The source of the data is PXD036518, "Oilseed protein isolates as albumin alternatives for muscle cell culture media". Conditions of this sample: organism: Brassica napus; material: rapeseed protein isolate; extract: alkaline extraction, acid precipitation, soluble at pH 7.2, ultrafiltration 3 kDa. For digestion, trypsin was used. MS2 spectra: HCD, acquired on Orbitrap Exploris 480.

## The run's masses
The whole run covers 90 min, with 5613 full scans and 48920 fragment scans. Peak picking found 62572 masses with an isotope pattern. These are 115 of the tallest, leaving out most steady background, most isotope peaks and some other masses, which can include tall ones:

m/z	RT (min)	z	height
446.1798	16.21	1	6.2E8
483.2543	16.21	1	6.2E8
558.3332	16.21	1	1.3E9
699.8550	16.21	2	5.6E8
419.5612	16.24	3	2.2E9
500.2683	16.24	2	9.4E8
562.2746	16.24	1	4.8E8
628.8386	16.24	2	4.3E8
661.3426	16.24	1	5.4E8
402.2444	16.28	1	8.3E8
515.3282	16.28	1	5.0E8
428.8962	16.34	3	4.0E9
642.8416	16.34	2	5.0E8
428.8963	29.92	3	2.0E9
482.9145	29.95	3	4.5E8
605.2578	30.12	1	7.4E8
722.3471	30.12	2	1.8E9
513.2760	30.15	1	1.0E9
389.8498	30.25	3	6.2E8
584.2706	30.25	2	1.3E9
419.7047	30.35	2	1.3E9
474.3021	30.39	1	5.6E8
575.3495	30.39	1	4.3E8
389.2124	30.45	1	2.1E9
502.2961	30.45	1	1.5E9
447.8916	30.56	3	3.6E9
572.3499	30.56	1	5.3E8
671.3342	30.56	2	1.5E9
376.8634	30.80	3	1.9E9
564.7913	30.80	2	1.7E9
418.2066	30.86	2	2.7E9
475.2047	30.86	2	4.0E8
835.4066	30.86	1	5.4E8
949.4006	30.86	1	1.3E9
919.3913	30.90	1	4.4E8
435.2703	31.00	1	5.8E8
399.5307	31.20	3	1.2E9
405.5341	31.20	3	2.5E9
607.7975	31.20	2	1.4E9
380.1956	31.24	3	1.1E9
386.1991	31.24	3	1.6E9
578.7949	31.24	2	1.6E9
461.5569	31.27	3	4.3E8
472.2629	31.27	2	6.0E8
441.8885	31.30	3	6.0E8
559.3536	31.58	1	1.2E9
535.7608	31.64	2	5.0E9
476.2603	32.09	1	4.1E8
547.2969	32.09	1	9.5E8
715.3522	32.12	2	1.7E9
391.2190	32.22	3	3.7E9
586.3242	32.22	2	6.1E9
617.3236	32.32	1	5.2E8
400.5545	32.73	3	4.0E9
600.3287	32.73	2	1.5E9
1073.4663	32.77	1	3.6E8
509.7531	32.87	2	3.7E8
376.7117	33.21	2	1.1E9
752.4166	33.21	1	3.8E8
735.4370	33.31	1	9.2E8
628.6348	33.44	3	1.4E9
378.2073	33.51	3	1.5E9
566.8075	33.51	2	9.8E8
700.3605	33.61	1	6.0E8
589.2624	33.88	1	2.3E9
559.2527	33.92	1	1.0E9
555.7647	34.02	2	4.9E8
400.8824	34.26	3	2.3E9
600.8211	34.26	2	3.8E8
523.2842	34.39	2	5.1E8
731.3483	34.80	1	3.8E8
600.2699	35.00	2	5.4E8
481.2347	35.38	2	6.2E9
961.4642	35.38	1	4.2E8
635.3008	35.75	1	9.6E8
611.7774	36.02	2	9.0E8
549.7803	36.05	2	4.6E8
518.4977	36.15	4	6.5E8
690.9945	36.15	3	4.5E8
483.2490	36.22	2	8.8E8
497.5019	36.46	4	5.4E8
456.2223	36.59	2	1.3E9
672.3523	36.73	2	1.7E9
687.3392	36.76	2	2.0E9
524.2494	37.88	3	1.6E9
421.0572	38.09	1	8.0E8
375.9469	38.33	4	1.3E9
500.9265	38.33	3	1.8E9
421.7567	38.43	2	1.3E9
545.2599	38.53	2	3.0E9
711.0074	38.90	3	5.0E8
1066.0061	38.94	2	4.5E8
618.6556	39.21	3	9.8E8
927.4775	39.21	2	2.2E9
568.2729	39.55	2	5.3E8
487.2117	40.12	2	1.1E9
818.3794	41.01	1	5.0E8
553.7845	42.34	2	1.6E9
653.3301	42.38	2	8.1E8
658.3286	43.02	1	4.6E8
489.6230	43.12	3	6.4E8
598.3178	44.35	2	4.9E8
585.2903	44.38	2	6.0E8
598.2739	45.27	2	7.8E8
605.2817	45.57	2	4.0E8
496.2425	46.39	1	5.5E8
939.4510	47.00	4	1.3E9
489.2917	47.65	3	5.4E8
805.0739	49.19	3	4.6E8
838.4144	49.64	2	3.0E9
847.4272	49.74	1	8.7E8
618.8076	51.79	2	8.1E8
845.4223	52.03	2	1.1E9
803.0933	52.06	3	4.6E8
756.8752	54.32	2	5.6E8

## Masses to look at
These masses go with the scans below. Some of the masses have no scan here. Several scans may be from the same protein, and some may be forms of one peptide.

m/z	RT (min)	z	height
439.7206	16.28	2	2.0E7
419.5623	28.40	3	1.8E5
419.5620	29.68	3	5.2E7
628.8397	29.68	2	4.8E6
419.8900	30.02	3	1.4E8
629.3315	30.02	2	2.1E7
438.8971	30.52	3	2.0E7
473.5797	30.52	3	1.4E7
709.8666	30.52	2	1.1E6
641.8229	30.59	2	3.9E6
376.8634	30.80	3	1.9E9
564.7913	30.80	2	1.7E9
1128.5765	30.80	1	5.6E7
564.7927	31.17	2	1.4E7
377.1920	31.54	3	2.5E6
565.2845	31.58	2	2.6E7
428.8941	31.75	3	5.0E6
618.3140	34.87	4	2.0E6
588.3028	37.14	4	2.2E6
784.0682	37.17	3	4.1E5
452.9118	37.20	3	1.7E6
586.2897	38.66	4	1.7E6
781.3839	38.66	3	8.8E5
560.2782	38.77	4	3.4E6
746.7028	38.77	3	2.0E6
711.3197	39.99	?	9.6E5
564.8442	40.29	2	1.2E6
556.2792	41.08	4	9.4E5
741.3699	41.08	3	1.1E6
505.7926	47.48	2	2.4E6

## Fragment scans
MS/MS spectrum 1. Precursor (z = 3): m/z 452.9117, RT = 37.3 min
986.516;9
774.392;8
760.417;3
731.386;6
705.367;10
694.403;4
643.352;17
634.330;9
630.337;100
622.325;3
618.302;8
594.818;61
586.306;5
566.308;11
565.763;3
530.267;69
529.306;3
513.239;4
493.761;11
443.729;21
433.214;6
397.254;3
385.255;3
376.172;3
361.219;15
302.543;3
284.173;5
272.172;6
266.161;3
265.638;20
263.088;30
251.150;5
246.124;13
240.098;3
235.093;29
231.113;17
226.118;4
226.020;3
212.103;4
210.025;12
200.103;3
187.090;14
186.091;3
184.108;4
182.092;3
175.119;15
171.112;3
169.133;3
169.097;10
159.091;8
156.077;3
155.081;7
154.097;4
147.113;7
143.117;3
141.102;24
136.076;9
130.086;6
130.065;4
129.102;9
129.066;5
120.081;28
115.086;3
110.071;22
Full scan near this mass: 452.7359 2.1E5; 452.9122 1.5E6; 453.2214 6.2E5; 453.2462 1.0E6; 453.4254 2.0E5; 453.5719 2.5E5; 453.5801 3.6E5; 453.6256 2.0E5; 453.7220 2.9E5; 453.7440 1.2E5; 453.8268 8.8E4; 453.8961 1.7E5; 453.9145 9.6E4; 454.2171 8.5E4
Sequence: PAGPFRIPK[Carboxymethyl]C[Carbamidomethyl]R (more likely than not)
Peaks accounted for: y1 = 175.119, y4 = 618.302, y5 = 731.386, y8++ = 566.308, y9++ = 594.818, y10++ = 630.337, b2 = 169.097, b3 = 226.118, y9-NH3++ = 586.306, a2 = 141.102, Imm-F = 120.081

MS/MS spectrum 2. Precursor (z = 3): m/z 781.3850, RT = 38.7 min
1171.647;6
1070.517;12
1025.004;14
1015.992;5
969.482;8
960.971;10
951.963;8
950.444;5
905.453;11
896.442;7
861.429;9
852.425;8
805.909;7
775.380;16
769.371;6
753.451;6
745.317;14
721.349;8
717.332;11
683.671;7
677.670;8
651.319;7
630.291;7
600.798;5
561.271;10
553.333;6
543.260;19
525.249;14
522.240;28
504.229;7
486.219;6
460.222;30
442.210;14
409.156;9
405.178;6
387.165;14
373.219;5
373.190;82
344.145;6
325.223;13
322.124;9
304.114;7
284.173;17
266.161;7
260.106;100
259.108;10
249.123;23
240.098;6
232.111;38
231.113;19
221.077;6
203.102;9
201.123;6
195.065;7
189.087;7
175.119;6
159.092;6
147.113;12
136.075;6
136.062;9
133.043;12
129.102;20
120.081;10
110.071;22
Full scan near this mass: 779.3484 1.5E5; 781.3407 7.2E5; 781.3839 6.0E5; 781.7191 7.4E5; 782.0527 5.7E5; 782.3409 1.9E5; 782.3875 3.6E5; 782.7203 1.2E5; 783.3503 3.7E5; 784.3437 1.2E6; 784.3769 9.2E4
Sequence: EFQQAQHLK[Hex]AC[Carbamidomethyl]QQWLHK (less likely)
Peaks accounted for: y1 = 147.113, y2 = 284.173, y8 = 1070.517, y11++ = 805.909, y13++ = 905.453, y14++ = 969.482, b3 = 405.178, y1-H2O = 129.102, y2-H2O = 266.161, y12-NH3++ = 861.429, y14-NH3++ = 960.971, y15-NH3++ = 1025.004, b2-H2O = 259.108, b3-H2O = 387.165, a2 = 249.123, prec-H2O+++ = 775.380, Imm-H = 110.071, Imm-F = 120.081, Imm-C(cam) = 133.043, Imm-W = 159.092

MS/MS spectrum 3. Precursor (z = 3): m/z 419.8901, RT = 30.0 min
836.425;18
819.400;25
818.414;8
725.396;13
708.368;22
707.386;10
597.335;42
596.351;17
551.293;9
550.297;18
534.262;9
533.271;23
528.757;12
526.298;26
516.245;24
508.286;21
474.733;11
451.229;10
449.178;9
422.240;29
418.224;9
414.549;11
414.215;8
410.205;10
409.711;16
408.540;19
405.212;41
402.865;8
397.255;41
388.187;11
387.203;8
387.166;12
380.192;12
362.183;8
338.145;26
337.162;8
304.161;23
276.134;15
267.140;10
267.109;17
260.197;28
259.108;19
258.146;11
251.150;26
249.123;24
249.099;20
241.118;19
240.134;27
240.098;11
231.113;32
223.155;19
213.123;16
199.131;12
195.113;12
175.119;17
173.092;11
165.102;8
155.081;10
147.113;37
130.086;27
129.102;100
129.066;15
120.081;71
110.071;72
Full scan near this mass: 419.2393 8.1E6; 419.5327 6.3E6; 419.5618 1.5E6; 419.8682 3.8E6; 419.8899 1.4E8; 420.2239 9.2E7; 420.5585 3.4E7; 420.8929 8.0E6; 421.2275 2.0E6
Sequence: KEFQQAQ[Deamidated]HLK (almost certain)
Peaks accounted for: y1 = 147.113, y2 = 260.197, y3 = 397.255, y3++ = 199.131, y4 = 526.298, y5 = 597.335, y6 = 725.396, b2 = 258.146, b3 = 405.212, b4 = 533.271, b4++ = 267.140, y1-H2O = 129.102, y1-NH3 = 130.086, y4-H2O = 508.286, y6-NH3 = 708.368, y7-NH3 = 836.425, b2-H2O = 240.134, b2-NH3 = 241.118, b3-H2O = 387.203, b3-NH3 = 388.187, b4-NH3 = 516.245, prec-NH3+++ = 414.215, int HL-CO = 223.155, int HL = 251.150, int Q[Deamidated]H = 267.109, int FQ = 276.134, int AQ[Deamidated]H = 338.145, int Q[Deamidated]HL = 380.192, int AQ[Deamidated]HL = 451.229, Imm-H = 110.071, Imm-F = 120.081, prec-NH3+++ M+1 = 414.549

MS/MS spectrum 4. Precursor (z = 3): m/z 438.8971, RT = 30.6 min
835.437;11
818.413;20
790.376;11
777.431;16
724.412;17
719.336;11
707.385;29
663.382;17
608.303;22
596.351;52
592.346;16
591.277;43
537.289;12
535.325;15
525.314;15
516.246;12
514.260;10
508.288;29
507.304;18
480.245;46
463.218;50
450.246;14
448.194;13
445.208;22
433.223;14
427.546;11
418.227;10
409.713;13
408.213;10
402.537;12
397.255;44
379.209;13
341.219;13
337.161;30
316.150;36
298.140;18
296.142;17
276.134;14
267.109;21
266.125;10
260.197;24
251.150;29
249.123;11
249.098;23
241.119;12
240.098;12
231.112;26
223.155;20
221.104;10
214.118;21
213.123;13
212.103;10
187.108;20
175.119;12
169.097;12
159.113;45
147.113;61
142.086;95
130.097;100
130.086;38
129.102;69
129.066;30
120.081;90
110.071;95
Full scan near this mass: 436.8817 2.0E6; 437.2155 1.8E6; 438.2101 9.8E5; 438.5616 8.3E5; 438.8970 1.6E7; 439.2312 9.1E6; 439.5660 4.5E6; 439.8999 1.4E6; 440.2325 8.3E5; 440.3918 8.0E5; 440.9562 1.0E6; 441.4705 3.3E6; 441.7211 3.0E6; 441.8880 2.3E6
Against scan 3, this peptide measures about 57.02 Da heavier. The peaks in common include scan 3's y1, y2 and y3.
Sequence: K[Carboxymethyl]EFQQAQHLK (more likely than not)
Peaks accounted for: y1 = 147.113, y2 = 260.197, y3 = 397.255, y4 = 525.314, y5 = 596.351, y6 = 724.412, b2 = 316.150, b3 = 463.218, b4 = 591.277, b4++ = 296.142, b5 = 719.336, b6 = 790.376, y1-H2O = 129.102, y1-NH3 = 130.086, y4-H2O = 507.304, y4-NH3 = 508.288, y6-NH3 = 707.385, y7-NH3 = 835.437, y7-NH3++ = 418.227, b2-H2O = 298.140, b3-H2O = 445.208, a1 = 159.113, prec-NH3+++ = 433.223, int HL-CO = 223.155, int HL = 251.150, int QH = 266.125, int FQ = 276.134, int AQH = 337.161, int QHL = 379.209, int AQHL = 450.246, Imm-H = 110.071, Imm-F = 120.081

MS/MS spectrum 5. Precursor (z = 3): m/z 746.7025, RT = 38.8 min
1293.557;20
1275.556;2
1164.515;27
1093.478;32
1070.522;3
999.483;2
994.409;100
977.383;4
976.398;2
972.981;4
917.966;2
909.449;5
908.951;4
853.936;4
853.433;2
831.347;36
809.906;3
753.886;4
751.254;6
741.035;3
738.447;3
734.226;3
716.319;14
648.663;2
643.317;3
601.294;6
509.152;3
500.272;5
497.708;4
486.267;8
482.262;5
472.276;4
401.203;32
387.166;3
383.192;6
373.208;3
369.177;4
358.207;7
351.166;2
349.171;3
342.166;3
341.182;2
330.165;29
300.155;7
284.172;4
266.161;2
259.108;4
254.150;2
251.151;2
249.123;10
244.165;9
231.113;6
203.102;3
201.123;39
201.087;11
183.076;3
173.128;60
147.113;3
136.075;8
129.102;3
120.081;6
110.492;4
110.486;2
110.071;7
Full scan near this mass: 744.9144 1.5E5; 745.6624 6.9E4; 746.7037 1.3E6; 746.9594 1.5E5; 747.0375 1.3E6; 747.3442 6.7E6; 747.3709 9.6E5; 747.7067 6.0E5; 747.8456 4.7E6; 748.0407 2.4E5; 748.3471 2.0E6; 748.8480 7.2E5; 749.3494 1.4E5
Sequence: EFQQAQHLK[Carboxymethyl]AC[Carbamidomethyl]QQWLHK (about even)
Peaks accounted for: y1 = 147.113, y2 = 284.172, y7 = 999.483, y8 = 1070.522, y11++ = 753.886, y13++ = 853.433, y1-H2O = 129.102, y2-H2O = 266.161, y14-NH3++ = 908.951, y15-NH3++ = 972.981, b2-H2O = 259.108, b3-H2O = 387.166, a2 = 249.123, Imm-H = 110.071, Imm-F = 120.081, y13++ M+1 = 853.936, y14-NH3++ M+1 = 909.449

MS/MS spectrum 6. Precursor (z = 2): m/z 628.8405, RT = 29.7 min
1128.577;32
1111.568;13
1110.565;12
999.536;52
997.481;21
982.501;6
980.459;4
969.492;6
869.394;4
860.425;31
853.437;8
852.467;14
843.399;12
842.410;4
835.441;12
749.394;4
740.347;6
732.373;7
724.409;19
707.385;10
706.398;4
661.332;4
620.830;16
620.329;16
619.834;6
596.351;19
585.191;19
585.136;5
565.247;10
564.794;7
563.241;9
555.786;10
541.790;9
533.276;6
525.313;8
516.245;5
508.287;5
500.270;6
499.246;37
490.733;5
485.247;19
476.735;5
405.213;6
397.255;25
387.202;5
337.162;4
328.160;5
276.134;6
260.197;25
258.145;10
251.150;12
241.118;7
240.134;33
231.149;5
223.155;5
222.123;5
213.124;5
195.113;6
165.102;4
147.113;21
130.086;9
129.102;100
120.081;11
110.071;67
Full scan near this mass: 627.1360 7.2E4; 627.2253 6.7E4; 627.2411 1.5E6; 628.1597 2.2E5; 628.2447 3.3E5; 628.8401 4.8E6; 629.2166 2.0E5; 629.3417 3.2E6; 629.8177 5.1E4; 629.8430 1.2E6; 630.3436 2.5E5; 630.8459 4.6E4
Against scan 3, this peptide measures about 0.98 Da lighter. Recurring here: that scan's b2, b3, b4, y1, y2 and y3. Moved by the same mass: that scan's y4 to 525.313, y5 to 596.351, y6 to 724.409.
Sequence: KEFQQAQHLK (almost certain)
Peaks accounted for: y1 = 147.113, y2 = 260.197, y3 = 397.255, y4 = 525.313, y5 = 596.351, y6 = 724.409, y7 = 852.467, y8 = 999.536, y8++ = 500.270, y9 = 1128.577, y9++ = 564.794, b2 = 258.145, b3 = 405.213, b4 = 533.276, b5 = 661.332, b6 = 732.373, b7 = 860.425, b8 = 997.481, b8++ = 499.246, b9 = 1110.565, b9++ = 555.786, y1-H2O = 129.102, y1-NH3 = 130.086, y4-NH3 = 508.287, y6-NH3 = 707.385, y7-NH3 = 835.441, y8-NH3 = 982.501, b2-H2O = 240.134, b2-NH3 = 241.118, b3-H2O = 387.202, b4-NH3 = 516.245, b7-H2O = 842.410, b7-NH3 = 843.399, b8-NH3 = 980.459, b8-NH3++ = 490.733, a8 = 969.492, prec-H2O++ = 619.834, prec-NH3++ = 620.329, int HL-CO = 223.155, int HL = 251.150, int FQ = 276.134, int QQA = 328.160, int AQH = 337.162, Imm-H = 110.071, Imm-F = 120.081, prec-NH3++ M+1 = 620.830, b9 M+1 = 1111.568

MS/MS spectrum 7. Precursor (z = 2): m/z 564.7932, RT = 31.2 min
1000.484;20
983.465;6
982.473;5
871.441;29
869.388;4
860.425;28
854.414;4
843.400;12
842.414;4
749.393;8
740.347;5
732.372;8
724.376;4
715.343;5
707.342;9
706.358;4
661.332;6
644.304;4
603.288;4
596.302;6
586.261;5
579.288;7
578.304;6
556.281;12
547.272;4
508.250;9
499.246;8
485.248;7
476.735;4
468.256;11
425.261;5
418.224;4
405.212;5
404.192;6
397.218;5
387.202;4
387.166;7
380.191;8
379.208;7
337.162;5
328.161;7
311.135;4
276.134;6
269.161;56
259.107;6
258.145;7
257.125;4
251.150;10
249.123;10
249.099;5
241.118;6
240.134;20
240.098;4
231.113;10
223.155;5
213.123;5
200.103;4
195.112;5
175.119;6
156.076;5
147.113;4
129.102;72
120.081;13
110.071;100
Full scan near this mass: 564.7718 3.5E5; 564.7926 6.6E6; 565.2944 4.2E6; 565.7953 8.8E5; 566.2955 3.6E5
Compared with scan 6, this peptide measures about 128.09 Da lighter. Recurring here: that scan's b2, b3, b5, b6, b7 and b8++. Moved by the same mass: that scan's y3 to 269.161 (y2 here), y4 to 397.218 (y3 here), y5 to 468.256 (y4 here), y7 to 724.376 (y6 here), y8 to 871.441 (y7 here).
Sequence: KEFQQAQHL (almost certain)
Peaks accounted for: y2 = 269.161, y3 = 397.218, y4 = 468.256, y6 = 724.376, y7 = 871.441, y8 = 1000.484, b2 = 258.145, b3 = 405.212, b5 = 661.332, b6 = 732.372, b7 = 860.425, b8++ = 499.246, y2-H2O = 251.150, y3-H2O = 379.208, y3-NH3 = 380.191, y5-NH3 = 579.288, y6-NH3 = 707.342, y7-NH3 = 854.414, y8-H2O = 982.473, y8-NH3 = 983.465, b2-H2O = 240.134, b2-NH3 = 241.118, b3-H2O = 387.202, b5-NH3 = 644.304, b6-NH3 = 715.343, b7-H2O = 842.414, b7-NH3 = 843.400, prec-NH3++ = 556.281, int QA = 200.103, int QQ = 257.125, int FQ = 276.134, int QQA = 328.161, int AQH = 337.162, int FQQ = 404.192, Imm-H = 110.071, Imm-F = 120.081

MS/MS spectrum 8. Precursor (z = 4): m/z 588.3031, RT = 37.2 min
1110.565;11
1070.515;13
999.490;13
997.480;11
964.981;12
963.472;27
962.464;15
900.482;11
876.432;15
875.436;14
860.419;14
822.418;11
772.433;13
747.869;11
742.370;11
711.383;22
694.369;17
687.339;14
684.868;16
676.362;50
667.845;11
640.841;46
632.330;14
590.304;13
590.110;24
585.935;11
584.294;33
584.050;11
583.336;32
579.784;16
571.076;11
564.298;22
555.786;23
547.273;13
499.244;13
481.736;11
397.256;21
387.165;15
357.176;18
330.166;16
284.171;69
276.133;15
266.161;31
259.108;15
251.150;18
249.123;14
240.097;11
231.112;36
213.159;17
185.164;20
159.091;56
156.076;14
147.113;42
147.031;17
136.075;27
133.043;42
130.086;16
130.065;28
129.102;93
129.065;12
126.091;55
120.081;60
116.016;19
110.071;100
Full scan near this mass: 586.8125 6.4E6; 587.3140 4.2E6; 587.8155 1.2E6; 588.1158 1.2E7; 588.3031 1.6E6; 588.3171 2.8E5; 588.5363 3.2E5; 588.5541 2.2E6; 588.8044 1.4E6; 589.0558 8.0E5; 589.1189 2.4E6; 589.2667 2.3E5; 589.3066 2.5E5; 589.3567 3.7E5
Against scan 6, this peptide measures about 1093.52 Da heavier. Shared peaks include that scan's b7, b8, b8++, b9, b9++ and y1.
Sequence: KEFQQAQHLK[Acetyl]AC[Carbamidomethyl]QQWLHK (highly likely)
Peaks accounted for: y1 = 147.113, y2 = 284.171, y3 = 397.256, y4 = 583.336, y5 = 711.383, y7 = 999.490, y8 = 1070.515, b7 = 860.419, b8 = 997.480, b8++ = 499.244, b9 = 1110.565, b9++ = 555.786, b10++ = 640.841, b11++ = 676.362, b13+++ = 547.273, y1-H2O = 129.102, y1-NH3 = 130.086, y2-H2O = 266.161, y5-NH3 = 694.369, y6-NH3 = 822.418, y15-NH3++ = 964.981, b10-NH3++ = 632.330, b11-NH3++ = 667.845, b12-NH3++ = 747.869, b14-H2O++ = 875.436, prec-NH3++++ = 584.050, int HL = 251.150, int FQ = 276.133, Imm-H = 110.071, Imm-F = 120.081, Imm-K(ac)-NH3 = 126.091, Imm-C(cam) = 133.043, Imm-W = 159.091

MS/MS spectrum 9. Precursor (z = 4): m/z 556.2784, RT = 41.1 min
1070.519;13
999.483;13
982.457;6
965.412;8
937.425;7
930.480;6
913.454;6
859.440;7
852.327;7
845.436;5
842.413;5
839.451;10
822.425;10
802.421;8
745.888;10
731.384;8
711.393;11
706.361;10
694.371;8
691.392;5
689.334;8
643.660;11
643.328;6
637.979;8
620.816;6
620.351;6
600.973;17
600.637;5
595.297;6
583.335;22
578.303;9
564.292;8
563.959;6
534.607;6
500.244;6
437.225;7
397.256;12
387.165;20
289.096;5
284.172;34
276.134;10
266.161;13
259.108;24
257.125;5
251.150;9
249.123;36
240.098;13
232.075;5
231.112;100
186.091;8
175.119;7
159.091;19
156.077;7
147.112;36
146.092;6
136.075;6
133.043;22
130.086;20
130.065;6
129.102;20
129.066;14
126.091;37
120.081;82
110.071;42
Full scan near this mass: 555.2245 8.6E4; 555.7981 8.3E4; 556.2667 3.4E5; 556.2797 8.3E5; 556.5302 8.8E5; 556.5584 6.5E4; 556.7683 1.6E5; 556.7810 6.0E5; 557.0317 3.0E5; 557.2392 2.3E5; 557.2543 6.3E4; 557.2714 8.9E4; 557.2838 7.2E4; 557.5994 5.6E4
Relative to scan 8, this peptide measures about 128.10 Da lighter. The peaks in common include that scan's y1, y2, y3, y4, y5, y7 and y8.
Sequence: EFQQAQHLK[Acetyl]AC[Carbamidomethyl]QQWLHK (highly likely)
Peaks accounted for: y1 = 147.112, y2 = 284.172, y3 = 397.256, y4 = 583.335, y5 = 711.393, y6 = 839.451, y7 = 999.483, y7++ = 500.244, y8 = 1070.519, y9++ = 620.816, y11++ = 745.888, y13++ = 845.436, y13+++ = 563.959, y1-H2O = 129.102, y1-NH3 = 130.086, y2-H2O = 266.161, y5-NH3 = 694.371, y6-NH3 = 822.425, b2-H2O = 259.108, b3-H2O = 387.165, a2 = 249.123, int AC[Carbamidomethyl] = 232.075, int HL = 251.150, int QQ = 257.125, int FQ = 276.134, int C[Carbamidomethyl]Q = 289.096, Imm-H = 110.071, Imm-F = 120.081, Imm-K(ac)-NH3 = 126.091, Imm-C(cam) = 133.043, Imm-W = 159.091, y13+++ M+1 = 564.292

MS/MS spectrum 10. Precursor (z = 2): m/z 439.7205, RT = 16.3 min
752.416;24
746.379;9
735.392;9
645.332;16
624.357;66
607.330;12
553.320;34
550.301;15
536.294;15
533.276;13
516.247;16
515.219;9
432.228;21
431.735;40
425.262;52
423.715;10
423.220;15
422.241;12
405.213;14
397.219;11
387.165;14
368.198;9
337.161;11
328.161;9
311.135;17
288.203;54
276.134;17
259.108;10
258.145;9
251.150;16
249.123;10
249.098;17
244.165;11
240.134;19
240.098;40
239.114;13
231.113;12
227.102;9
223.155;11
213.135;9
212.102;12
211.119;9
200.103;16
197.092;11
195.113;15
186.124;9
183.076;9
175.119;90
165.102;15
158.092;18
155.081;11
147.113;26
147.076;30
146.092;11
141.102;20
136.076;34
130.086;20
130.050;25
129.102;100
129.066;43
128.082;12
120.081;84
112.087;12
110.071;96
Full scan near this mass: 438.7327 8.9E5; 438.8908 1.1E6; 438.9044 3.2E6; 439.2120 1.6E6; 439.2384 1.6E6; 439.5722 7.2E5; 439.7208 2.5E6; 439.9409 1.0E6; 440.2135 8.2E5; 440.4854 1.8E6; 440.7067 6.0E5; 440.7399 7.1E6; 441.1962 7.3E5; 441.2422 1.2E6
Compared with scan 7, this peptide measures about 250.15 Da lighter. The peaks in common include scan 7's b2 and b3. Shifted by that mass: scan 7's y3 to 147.076 (y1 here).
Sequence: KEFQQAQ (about even)
Peaks accounted for: y1 = 147.076, b2 = 258.145, b3 = 405.213, b4 = 533.276, y1-H2O = 129.066, y1-NH3 = 130.050, y2-H2O = 200.103, y3-H2O = 328.161, b2-H2O = 240.134, b4-NH3 = 516.247, Imm-F = 120.081

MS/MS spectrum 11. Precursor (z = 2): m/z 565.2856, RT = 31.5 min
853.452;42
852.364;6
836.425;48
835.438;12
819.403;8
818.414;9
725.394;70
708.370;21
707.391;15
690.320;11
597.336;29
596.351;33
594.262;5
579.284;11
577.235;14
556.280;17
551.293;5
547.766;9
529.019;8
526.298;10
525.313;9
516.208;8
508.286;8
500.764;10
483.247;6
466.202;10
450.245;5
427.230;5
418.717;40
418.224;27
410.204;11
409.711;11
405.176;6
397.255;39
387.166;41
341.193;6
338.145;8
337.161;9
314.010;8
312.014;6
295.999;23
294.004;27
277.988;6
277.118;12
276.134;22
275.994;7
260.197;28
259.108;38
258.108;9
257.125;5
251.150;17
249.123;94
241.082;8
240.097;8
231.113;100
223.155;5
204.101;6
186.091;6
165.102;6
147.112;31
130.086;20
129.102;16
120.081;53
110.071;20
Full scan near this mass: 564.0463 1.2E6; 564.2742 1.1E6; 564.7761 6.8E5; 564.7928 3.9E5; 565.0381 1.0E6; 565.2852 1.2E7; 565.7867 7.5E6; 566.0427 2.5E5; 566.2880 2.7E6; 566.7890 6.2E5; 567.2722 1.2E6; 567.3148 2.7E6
Compared with scan 3, this peptide measures about 128.09 Da lighter. Shared peaks include that scan's y1, y2, y3, y4, y5 and y6. Moved by the same mass: that scan's b3 to 277.118 (b2 here), b4 to 405.176 (b3 here).
Sequence: EFQQAQ[Deamidated]HLK (more likely than not); alternatively EFQQ[Deamidated]AQHLK (less likely)
Peaks accounted for under the best match: y1 = 147.112, y2 = 260.197, y3 = 397.255, y4 = 526.298, y5 = 597.336, y6 = 725.394, y7 = 853.452, y7++ = 427.230, y8++ = 500.764, b2 = 277.118, b3 = 405.176, y1-H2O = 129.102, y1-NH3 = 130.086, y4-H2O = 508.286, y6-NH3 = 708.370, y7-NH3 = 836.425, y7-NH3++ = 418.717, b2-H2O = 259.108, b3-H2O = 387.166, b4-NH3 = 516.208, b7-H2O = 852.364, a2 = 249.123, prec-H2O++ = 556.280, int HL-CO = 223.155, int HL = 251.150, int QQ = 257.125, int FQ = 276.134, int AQ[Deamidated]H = 338.145, int QAQ[Deamidated]H = 466.202, Imm-H = 110.071, Imm-F = 120.081

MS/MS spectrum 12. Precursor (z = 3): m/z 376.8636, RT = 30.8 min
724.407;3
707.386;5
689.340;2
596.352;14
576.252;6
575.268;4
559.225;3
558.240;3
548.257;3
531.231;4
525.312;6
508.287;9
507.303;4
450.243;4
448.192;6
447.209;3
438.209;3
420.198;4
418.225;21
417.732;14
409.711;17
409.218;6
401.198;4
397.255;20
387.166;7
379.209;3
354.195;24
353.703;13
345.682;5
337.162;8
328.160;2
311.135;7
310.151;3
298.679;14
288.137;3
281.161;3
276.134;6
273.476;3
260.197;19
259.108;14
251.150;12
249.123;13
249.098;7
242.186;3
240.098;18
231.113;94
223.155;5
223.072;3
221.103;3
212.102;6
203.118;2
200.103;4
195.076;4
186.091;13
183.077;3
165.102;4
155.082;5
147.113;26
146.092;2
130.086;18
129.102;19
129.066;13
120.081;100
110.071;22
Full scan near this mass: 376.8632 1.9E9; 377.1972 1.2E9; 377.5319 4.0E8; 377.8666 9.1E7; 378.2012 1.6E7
Compared with scan 6, the neutral mass is about 128.10 Da lighter. The peaks in common include scan 6's y1, y2, y3, y4, y5 and y6.
Sequence: EFQQAQHLK (almost certain)
Peaks accounted for: y1 = 147.113, y2 = 260.197, y3 = 397.255, y4 = 525.312, y5 = 596.352, y5++ = 298.679, y6 = 724.407, y1-H2O = 129.102, y1-NH3 = 130.086, y2-H2O = 242.186, y4-H2O = 507.303, y4-NH3 = 508.287, y6-NH3 = 707.386, y6-NH3++ = 354.195, y7-NH3++ = 418.225, b2-H2O = 259.108, b3-H2O = 387.166, a2 = 249.123, int QA = 200.103, int HL-CO = 223.155, int HL = 251.150, int FQ = 276.134, int QQA = 328.160, int AQH = 337.162, int QHL = 379.209, int AQHL = 450.243, Imm-H = 110.071, Imm-F = 120.081

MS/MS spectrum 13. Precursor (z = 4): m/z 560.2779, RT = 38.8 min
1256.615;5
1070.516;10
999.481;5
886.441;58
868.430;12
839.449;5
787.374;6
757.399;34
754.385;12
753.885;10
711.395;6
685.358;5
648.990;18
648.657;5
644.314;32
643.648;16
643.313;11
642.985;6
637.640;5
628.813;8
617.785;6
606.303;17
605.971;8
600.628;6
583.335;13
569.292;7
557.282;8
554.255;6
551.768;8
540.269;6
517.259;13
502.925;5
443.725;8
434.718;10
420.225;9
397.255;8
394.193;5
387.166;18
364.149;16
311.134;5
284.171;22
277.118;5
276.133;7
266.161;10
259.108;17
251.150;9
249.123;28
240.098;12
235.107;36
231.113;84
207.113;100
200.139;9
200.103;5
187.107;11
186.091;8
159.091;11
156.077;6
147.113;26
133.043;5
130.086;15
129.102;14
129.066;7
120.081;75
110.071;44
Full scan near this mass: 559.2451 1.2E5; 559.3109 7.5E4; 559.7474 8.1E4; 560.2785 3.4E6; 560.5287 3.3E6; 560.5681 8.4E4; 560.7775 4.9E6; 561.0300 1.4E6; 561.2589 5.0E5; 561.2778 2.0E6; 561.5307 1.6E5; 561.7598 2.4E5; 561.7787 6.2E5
Compared with scan 9, the neutral mass is about 16.00 Da heavier. The peaks in common include that scan's y1, y2, y3, y4, y5, y6, y7 and y8. Moved by the same mass, divided by the ion's charge: scan 9's y9++ to 628.813, y11++ to 753.885, y13+++ to 569.292.
Sequence: EFQQAQHLK[Carboxymethyl]AC[Carbamidomethyl]QQWLHK (more likely than not)
Peaks accounted for: y1 = 147.113, y2 = 284.171, y3 = 397.255, y4 = 583.335, y5 = 711.395, y6 = 839.449, y6++ = 420.225, y7 = 999.481, y8 = 1070.516, y9 = 1256.615, y9++ = 628.813, y10++ = 685.358, y11++ = 753.885, y11+++ = 502.925, y13+++ = 569.292, b2 = 277.118, y1-H2O = 129.102, y1-NH3 = 130.086, y2-H2O = 266.161, b2-H2O = 259.108, b3-H2O = 387.166, a2 = 249.123, Imm-H = 110.071, Imm-F = 120.081, Imm-C(cam) = 133.043, Imm-W = 159.091, y11++ M+1 = 754.385

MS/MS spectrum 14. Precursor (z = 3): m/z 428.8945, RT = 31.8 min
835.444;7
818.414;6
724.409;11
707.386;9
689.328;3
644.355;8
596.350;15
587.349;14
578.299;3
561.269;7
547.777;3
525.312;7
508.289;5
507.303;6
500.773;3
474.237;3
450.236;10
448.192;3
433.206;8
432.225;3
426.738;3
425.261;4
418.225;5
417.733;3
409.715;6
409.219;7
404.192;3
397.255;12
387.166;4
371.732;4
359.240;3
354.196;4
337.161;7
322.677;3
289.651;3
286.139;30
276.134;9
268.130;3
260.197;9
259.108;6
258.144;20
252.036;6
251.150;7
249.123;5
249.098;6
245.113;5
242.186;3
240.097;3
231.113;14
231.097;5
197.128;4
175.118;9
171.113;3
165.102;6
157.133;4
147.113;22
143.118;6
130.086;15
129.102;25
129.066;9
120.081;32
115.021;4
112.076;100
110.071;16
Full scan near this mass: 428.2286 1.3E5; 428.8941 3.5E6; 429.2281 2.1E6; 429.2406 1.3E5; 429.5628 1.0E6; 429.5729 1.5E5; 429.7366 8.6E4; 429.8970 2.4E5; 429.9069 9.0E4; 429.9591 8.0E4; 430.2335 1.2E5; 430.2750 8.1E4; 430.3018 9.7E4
Against scan 6, this peptide measures about 28.00 Da heavier. The peaks in common include scan 6's y1, y2, y3, y4, y5 and y6. Moved by the same mass: scan 6's b2 to 286.139, b3 to 433.206, b4 to 561.269, b5 to 689.328.
Sequence: K[Formyl]EFQQAQHLK (highly likely)
Peaks accounted for: y1 = 147.113, y2 = 260.197, y3 = 397.255, y4 = 525.312, y5 = 596.350, y6 = 724.409, y7++ = 426.738, b2 = 286.139, b3 = 433.206, b4 = 561.269, b5 = 689.328, y1-NH3 = 130.086, y2-H2O = 242.186, y4-H2O = 507.303, y4-NH3 = 508.289, y6-NH3 = 707.386, y6-NH3++ = 354.196, y7-NH3 = 835.444, y7-NH3++ = 418.225, b2-H2O = 268.130, a1 = 129.102, a2 = 258.144, int HL = 251.150, int FQ = 276.134, int AQH = 337.161, int FQQ = 404.192, Imm-H = 110.071, Imm-F = 120.081

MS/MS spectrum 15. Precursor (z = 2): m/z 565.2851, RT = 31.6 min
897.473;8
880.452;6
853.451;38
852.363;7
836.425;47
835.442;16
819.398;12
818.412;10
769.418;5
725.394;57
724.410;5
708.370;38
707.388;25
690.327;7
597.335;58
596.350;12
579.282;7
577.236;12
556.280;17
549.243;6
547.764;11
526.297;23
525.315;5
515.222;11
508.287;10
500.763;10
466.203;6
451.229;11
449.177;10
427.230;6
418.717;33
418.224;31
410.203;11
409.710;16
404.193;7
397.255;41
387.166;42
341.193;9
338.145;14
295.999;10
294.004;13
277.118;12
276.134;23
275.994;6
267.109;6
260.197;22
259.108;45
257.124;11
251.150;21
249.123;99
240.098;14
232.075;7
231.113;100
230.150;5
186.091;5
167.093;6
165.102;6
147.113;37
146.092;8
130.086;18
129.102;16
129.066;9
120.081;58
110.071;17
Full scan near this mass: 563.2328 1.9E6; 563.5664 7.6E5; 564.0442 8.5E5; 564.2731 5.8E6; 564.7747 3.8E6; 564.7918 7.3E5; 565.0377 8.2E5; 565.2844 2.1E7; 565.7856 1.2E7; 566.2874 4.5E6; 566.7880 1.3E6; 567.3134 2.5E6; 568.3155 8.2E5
Compared with scan 12, this peptide measures about 0.99 Da heavier. The peaks in common include that scan's y1, y2 and y3. Shifted by that mass: that scan's y4 to 526.297, y5 to 597.335, y6 to 725.394.
Sequence: EFQQAQ[Deamidated]HLK (almost certain)
Peaks accounted for: y1 = 147.113, y2 = 260.197, y3 = 397.255, y4 = 526.297, y5 = 597.335, y6 = 725.394, y7 = 853.451, y7++ = 427.230, y8++ = 500.763, b2 = 277.118, y1-H2O = 129.102, y1-NH3 = 130.086, y4-H2O = 508.287, y6-NH3 = 708.370, y7-NH3 = 836.425, y7-NH3++ = 418.717, b2-H2O = 259.108, b3-H2O = 387.166, b4-H2O = 515.222, b7-H2O = 852.363, a2 = 249.123, prec-H2O++ = 556.280, int HL = 251.150, int QQ = 257.124, int Q[Deamidated]H = 267.109, int FQ = 276.134, int AQ[Deamidated]H = 338.145, int FQQ = 404.193, int AQ[Deamidated]HL = 451.229, int QAQ[Deamidated]H = 466.203, Imm-H = 110.071, Imm-F = 120.081

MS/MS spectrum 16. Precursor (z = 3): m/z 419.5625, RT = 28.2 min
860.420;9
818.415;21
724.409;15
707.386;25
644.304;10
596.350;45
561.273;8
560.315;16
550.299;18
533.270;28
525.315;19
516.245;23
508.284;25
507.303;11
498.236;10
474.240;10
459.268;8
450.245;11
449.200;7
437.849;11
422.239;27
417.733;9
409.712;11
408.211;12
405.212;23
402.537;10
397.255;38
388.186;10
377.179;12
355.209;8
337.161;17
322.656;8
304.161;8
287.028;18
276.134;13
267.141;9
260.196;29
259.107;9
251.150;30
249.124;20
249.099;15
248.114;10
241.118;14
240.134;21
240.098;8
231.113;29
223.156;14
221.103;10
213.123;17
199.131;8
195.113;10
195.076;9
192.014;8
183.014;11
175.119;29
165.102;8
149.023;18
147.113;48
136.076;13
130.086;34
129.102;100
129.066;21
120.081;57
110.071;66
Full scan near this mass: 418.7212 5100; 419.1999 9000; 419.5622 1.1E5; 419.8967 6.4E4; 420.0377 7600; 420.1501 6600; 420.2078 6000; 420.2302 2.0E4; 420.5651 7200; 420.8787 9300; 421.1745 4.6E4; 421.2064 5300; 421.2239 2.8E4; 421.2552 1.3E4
The same neutral mass as scan 6, in a different charge state. Shared peaks include scan 6's b4, b7, y1, y2, y3, y4, y5 and y6.
Sequence: KEFQQAQHLK (almost certain)
Peaks accounted for: y1 = 147.113, y2 = 260.196, y3 = 397.255, y3++ = 199.131, y4 = 525.315, y5 = 596.350, y6 = 724.409, b3 = 405.212, b4 = 533.270, b4++ = 267.141, b7 = 860.420, y1-H2O = 129.102, y1-NH3 = 130.086, y4-H2O = 507.303, y4-NH3 = 508.284, y6-NH3 = 707.386, b2-H2O = 240.134, b2-NH3 = 241.118, b3-NH3 = 388.186, b4-NH3 = 516.245, b5-NH3 = 644.304, b5-NH3++ = 322.656, int HL-CO = 223.156, int HL = 251.150, int FQ = 276.134, int AQH = 337.161, int AQHL = 450.245, Imm-H = 110.071, Imm-F = 120.081

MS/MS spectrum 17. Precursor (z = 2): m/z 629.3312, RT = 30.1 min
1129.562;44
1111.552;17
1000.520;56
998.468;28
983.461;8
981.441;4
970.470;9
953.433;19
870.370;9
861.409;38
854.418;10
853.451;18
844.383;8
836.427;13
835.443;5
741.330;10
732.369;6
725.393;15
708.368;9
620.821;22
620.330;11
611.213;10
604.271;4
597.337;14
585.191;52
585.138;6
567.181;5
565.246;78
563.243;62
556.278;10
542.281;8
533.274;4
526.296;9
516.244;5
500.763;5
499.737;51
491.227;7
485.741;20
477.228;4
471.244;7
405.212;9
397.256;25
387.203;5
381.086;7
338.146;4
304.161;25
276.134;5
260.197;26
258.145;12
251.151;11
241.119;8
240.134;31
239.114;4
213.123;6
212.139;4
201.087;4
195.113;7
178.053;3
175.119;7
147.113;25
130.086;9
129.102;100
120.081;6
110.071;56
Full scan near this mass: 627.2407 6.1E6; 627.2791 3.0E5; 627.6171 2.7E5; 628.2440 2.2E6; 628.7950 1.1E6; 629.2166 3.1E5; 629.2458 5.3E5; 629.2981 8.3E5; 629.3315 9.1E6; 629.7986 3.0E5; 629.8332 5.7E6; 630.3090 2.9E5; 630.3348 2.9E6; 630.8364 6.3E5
The same neutral mass as scan 3, at another charge and at about the same time. Shared peaks include that scan's b3, b4, y1, y2, y3, y4, y5 and y6.
Sequence: KEFQQAQ[Deamidated]HLK (almost certain)
Peaks accounted for: y1 = 147.113, y2 = 260.197, y3 = 397.256, y4 = 526.296, y5 = 597.337, y6 = 725.393, y7 = 853.451, y8 = 1000.520, y8++ = 500.763, y9 = 1129.562, b2 = 258.145, b3 = 405.212, b4 = 533.274, b6 = 732.369, b7 = 861.409, b8 = 998.468, b8++ = 499.737, b9 = 1111.552, b9++ = 556.278, y1-H2O = 129.102, y1-NH3 = 130.086, y6-NH3 = 708.368, y7-NH3 = 836.427, b2-H2O = 240.134, b2-NH3 = 241.119, b3-H2O = 387.203, b4-NH3 = 516.244, b7-NH3 = 844.383, b8-NH3 = 981.441, b8-NH3++ = 491.227, a8 = 970.470, prec-H2O++ = 620.330, prec-NH3++ = 620.821, int AQ[Deamidated] = 201.087, int HL = 251.151, int FQ = 276.134, int AQ[Deamidated]H = 338.146, Imm-H = 110.071, Imm-F = 120.081

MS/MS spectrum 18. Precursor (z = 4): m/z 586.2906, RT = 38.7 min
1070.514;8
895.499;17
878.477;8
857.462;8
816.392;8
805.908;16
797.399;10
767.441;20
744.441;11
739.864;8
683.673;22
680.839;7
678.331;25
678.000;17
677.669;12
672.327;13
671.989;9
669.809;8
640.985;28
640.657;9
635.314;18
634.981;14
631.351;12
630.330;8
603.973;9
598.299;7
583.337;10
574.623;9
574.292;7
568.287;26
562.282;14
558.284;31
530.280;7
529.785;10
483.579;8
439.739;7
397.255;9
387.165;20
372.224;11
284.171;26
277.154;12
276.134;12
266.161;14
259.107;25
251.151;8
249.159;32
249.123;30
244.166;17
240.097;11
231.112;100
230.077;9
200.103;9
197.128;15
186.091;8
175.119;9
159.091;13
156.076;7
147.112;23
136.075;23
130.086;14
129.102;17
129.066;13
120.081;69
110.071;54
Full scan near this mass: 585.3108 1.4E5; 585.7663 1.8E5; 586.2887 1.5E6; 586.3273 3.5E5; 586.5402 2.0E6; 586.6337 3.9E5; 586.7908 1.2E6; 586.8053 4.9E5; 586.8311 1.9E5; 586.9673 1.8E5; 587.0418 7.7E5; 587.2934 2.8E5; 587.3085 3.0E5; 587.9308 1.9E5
Against scan 9, the neutral mass is about 120.05 Da heavier. Shared peaks include scan 9's y1, y2, y3, y4 and y8. Moved by the same mass, divided by the ion's charge: scan 9's y9++ to 680.839, y11++ to 805.908, y13+++ to 603.973.
Sequence: EFQQAQHLK[Hex]AC[Carbamidomethyl]QQWLHK (highly likely)
Peaks accounted for: y1 = 147.112, y2 = 284.171, y3 = 397.255, y4 = 583.337, y8 = 1070.514, y9++ = 680.839, y11++ = 805.908, y13+++ = 603.973, b10++ = 672.327, y1-H2O = 129.102, y1-NH3 = 130.086, y2-H2O = 266.161, y11-NH3++ = 797.399, b2-H2O = 259.107, b3-H2O = 387.165, a2 = 249.123, Imm-H = 110.071, Imm-F = 120.081, Imm-W = 159.091

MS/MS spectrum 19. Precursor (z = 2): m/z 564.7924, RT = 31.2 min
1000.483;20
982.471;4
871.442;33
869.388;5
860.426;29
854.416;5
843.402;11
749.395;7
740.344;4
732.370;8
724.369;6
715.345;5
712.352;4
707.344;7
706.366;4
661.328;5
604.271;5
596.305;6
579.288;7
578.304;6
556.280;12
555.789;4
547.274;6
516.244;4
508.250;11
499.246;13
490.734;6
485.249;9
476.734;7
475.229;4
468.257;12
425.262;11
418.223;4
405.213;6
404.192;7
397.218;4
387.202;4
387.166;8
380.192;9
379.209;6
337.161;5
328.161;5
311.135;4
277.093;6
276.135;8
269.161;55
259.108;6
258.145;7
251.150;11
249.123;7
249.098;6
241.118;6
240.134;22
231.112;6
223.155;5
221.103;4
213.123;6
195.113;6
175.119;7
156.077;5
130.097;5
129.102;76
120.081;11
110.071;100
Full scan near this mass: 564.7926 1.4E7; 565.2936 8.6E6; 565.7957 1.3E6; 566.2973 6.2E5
Same precursor as scan 7 and at about the same time. Shared peaks include scan 7's b7, b8++, y2, y3, y4, y6, y7 and y8.
Sequence: KEFQQAQHL (almost certain)
Peaks accounted for: y2 = 269.161, y3 = 397.218, y4 = 468.257, y6 = 724.369, y7 = 871.442, y8 = 1000.483, b2 = 258.145, b3 = 405.213, b5 = 661.328, b6 = 732.370, b7 = 860.426, b8++ = 499.246, y2-H2O = 251.150, y3-H2O = 379.209, y3-NH3 = 380.192, y5-NH3 = 579.288, y6-NH3 = 707.344, y7-NH3 = 854.416, y8-H2O = 982.471, b2-H2O = 240.134, b2-NH3 = 241.118, b3-H2O = 387.202, b4-NH3 = 516.244, b6-NH3 = 715.345, b7-NH3 = 843.402, b8-NH3++ = 490.734, prec-H2O++ = 555.789, prec-NH3++ = 556.280, int FQ = 276.135, int QQA = 328.161, int AQH = 337.161, int FQQ = 404.192, int FQQA = 475.229, Imm-H = 110.071, Imm-F = 120.081

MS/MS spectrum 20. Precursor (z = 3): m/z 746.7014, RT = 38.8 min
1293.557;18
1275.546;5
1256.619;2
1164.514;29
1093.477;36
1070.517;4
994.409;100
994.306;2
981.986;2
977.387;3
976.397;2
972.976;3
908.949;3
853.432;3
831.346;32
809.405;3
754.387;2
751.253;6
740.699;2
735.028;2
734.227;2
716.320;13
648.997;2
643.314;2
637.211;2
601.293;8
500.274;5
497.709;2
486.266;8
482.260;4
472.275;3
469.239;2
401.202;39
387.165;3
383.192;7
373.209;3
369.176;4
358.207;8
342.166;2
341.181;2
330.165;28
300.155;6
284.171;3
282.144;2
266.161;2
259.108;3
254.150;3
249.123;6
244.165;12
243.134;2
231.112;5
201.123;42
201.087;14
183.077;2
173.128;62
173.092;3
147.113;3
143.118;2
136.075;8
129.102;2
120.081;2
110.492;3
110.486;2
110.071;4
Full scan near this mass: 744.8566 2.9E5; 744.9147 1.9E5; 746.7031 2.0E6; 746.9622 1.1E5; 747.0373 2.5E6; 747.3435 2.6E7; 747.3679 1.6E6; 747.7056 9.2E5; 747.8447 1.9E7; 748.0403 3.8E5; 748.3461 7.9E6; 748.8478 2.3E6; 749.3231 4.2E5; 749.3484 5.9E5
Sequence: EFQQAQHLK[Carboxymethyl]AC[Carbamidomethyl]QQWLHK (about even)
Peaks accounted for: y1 = 147.113, y2 = 284.171, y8 = 1070.517, y9 = 1256.619, y13++ = 853.432, y1-H2O = 129.102, y2-H2O = 266.161, y12-NH3++ = 809.405, y14-NH3++ = 908.949, y15-NH3++ = 972.976, b2-H2O = 259.108, b3-H2O = 387.165, a2 = 249.123, prec-H2O+++ = 740.699, Imm-H = 110.071, Imm-F = 120.081

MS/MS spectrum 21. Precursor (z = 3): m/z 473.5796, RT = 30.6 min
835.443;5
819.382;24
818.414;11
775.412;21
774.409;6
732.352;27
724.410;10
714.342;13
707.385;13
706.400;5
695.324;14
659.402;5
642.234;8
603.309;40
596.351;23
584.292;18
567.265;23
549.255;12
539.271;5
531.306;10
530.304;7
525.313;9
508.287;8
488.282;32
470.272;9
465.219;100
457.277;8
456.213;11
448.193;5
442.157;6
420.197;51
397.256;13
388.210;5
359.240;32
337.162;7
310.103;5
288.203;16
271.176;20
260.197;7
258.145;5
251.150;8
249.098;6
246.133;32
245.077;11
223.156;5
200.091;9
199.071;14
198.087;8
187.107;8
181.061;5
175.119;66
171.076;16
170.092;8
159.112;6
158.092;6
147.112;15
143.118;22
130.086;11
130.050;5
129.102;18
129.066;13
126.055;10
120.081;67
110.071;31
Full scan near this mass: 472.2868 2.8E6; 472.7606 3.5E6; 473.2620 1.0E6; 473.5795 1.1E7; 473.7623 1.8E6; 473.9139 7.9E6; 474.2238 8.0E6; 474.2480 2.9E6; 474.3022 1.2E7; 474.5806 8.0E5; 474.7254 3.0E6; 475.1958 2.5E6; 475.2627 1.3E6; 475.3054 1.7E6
Relative to scan 6, the neutral mass is about 162.05 Da heavier. Recurring here: that scan's y1, y2, y3, y4, y5 and y6. Moved by the same mass: that scan's b2 to 420.197, b3 to 567.265, b4 to 695.324.
Sequence: K[Hex]EFQQAQHLK (highly likely)
Peaks accounted for: y1 = 147.112, y2 = 260.197, y3 = 397.256, y4 = 525.313, y5 = 596.351, y6 = 724.410, b2 = 420.197, b3 = 567.265, b4 = 695.324, y1-H2O = 129.102, y1-NH3 = 130.086, y4-NH3 = 508.287, y6-NH3 = 707.385, y7-NH3 = 835.443, b3-H2O = 549.255, a3 = 539.271, int AQH = 337.162, int QAQH = 465.219, Imm-H = 110.071, Imm-F = 120.081

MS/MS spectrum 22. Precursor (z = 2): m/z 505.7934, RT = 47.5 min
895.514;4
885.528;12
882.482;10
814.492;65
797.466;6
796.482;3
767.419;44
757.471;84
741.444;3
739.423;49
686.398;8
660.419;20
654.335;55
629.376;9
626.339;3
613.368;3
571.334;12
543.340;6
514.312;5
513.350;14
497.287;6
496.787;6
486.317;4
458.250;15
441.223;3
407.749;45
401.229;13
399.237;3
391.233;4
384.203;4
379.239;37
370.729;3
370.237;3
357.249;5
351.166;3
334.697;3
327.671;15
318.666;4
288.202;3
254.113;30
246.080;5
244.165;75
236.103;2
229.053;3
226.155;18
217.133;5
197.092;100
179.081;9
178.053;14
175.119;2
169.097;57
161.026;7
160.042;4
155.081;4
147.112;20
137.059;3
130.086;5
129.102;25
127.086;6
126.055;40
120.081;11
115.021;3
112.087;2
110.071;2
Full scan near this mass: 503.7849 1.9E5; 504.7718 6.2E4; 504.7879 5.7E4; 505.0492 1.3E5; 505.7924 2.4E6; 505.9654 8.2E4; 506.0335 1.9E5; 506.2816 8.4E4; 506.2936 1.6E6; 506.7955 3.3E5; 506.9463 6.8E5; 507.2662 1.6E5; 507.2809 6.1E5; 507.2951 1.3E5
Sequence: [Formyl]-PAGPFRIPK (highly likely)
Peaks accounted for: y1 = 147.112, y2 = 244.165, y3 = 357.249, y4 = 513.350, y5 = 660.419, y6 = 757.471, y6++ = 379.239, y7 = 814.492, y7++ = 407.749, y8 = 885.528, b1 = 126.055, b2 = 197.092, b3 = 254.113, b4 = 351.166, b6 = 654.335, b6++ = 327.671, b7 = 767.419, y1-H2O = 129.102, y1-NH3 = 130.086, y2-H2O = 226.155, y6-NH3++ = 370.729, y7-NH3 = 797.466, y7-NH3++ = 399.237, b2-H2O = 179.081, b3-H2O = 236.103, b6-H2O++ = 318.666, a2 = 169.097, a6 = 626.339, a7 = 739.423, prec-H2O++ = 496.787, int GP-CO = 127.086, int GP = 155.081, int PFR = 401.229, int GPFR = 458.250, int PFRI = 514.312, Imm-R-NH3 = 112.087, Imm-F = 120.081, prec-H2O++ M+1 = 497.287

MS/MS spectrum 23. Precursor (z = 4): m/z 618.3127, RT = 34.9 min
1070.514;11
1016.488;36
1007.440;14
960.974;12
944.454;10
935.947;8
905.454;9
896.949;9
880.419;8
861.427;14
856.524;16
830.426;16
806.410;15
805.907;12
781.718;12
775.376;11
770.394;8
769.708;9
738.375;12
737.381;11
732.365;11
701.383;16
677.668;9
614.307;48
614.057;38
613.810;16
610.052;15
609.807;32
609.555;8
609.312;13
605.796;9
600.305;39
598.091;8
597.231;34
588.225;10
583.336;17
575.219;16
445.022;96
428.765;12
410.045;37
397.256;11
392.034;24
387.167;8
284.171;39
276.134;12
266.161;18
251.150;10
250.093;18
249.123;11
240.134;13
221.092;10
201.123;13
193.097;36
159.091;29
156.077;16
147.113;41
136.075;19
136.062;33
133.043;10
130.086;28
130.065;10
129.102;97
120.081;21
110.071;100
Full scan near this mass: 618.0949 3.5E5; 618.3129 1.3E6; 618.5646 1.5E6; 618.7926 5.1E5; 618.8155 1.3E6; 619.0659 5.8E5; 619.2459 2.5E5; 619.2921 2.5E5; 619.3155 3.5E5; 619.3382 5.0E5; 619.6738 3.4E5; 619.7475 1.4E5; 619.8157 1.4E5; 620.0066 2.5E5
Compared with scan 18, the neutral mass is about 128.09 Da heavier. The peaks in common include scan 18's y1, y2, y3, y4, y8 and y11++.
Sequence: KEFQQAQHLK[Hex]AC[Carbamidomethyl]QQWLHK (more likely than not)
Peaks accounted for: y1 = 147.113, y2 = 284.171, y3 = 397.256, y4 = 583.336, y8 = 1070.514, y10++ = 737.381, y11++ = 805.907, y13++ = 905.454, y16+++ = 738.375, b6 = 732.365, b13++ = 880.419, b14++ = 944.454, b17+++ = 775.376, y1-H2O = 129.102, y1-NH3 = 130.086, y2-H2O = 266.161, y12-NH3++ = 861.427, y13-NH3++ = 896.949, y14-NH3++ = 960.974, b2-H2O = 240.134, b14-NH3++ = 935.947, prec-H2O++++ = 613.810, prec-NH3++++ = 614.057, Imm-H = 110.071, Imm-F = 120.081, Imm-C(cam) = 133.043, Imm-W = 159.091, prec-NH3++++ M+1 = 614.307, y11++ M+1 = 806.410

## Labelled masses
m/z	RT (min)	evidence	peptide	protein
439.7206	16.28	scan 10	KEFQQAQ (uncertain)	NAP1 (or a close relative), if the peptide is right
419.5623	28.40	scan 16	KEFQQAQHLK	NAP1 (or a close relative)
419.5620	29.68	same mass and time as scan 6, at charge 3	KEFQQAQHLK	NAP1 (or a close relative)
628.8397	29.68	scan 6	KEFQQAQHLK	NAP1 (or a close relative)
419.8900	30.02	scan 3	KEFQQAQ[Deamidated]HLK	NAP1 (or a close relative)
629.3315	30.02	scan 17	KEFQQAQ[Deamidated]HLK	NAP1 (or a close relative)
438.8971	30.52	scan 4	K[Carboxymethyl]EFQQAQHLK (uncertain)	NAP1 (or a close relative), if the peptide is right
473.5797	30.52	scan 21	K[Hex]EFQQAQHLK	NAP1 (or a close relative)
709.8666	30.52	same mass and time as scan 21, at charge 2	K[Hex]EFQQAQHLK	NAP1 (or a close relative)
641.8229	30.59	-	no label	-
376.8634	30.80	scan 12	EFQQAQHLK	NAP1 (or a close relative)
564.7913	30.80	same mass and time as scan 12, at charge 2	EFQQAQHLK	NAP1 (or a close relative)
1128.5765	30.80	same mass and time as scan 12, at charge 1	EFQQAQHLK	NAP1 (or a close relative)
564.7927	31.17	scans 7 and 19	KEFQQAQHL	NAP1 (or a close relative)
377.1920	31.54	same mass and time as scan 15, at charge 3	EFQQAQ[Deamidated]HLK	NAP1 (or a close relative)
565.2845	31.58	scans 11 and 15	EFQQAQ[Deamidated]HLK	NAP1 (or a close relative)
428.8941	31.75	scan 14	K[Formyl]EFQQAQHLK	NAP1 (or a close relative)
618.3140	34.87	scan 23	KEFQQAQHLK[Hex]AC[Carbamidomethyl]QQWLHK (uncertain)	NAP1 (or a close relative), if the peptide is right
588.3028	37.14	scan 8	KEFQQAQHLK[Acetyl]AC[Carbamidomethyl]QQWLHK	NAP1 (or a close relative)
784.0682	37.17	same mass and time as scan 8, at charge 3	KEFQQAQHLK[Acetyl]AC[Carbamidomethyl]QQWLHK	NAP1 (or a close relative)
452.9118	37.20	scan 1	PAGPFRIPK[Carboxymethyl]C[Carbamidomethyl]R (uncertain)	NAP1 (or a close relative), if the peptide is right
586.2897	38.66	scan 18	EFQQAQHLK[Hex]AC[Carbamidomethyl]QQWLHK	NAP1 (or a close relative)
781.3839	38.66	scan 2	EFQQAQHLK[Hex]AC[Carbamidomethyl]QQWLHK (only a guess)	NAP1 (or a close relative), if the peptide is right
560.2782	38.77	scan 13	EFQQAQHLK[Carboxymethyl]AC[Carbamidomethyl]QQWLHK (uncertain)	NAP1 (or a close relative), if the peptide is right
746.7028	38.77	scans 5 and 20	EFQQAQHLK[Carboxymethyl]AC[Carbamidomethyl]QQWLHK (only a guess)	NAP1 (or a close relative), if the peptide is right
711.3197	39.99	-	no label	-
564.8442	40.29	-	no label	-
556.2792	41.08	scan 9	EFQQAQHLK[Acetyl]AC[Carbamidomethyl]QQWLHK	NAP1 (or a close relative)
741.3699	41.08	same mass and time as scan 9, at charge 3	EFQQAQHLK[Acetyl]AC[Carbamidomethyl]QQWLHK	NAP1 (or a close relative)
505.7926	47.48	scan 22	[Formyl]-PAGPFRIPK	NAP1 (or a close relative)

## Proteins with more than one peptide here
- Scans 3, 6, 7, 8, 9, 11, 12, 14, 15, 16, 17, 18, 19, 21 and 22: 6 peptides of Napin (NAP1, P17333). These scans cover residues 38-46 and 49-66 of its 180 residues. Each could also come from a close relative. Scans 1, 2, 4, 5, 10, 13, 20 and 23 may belong here too.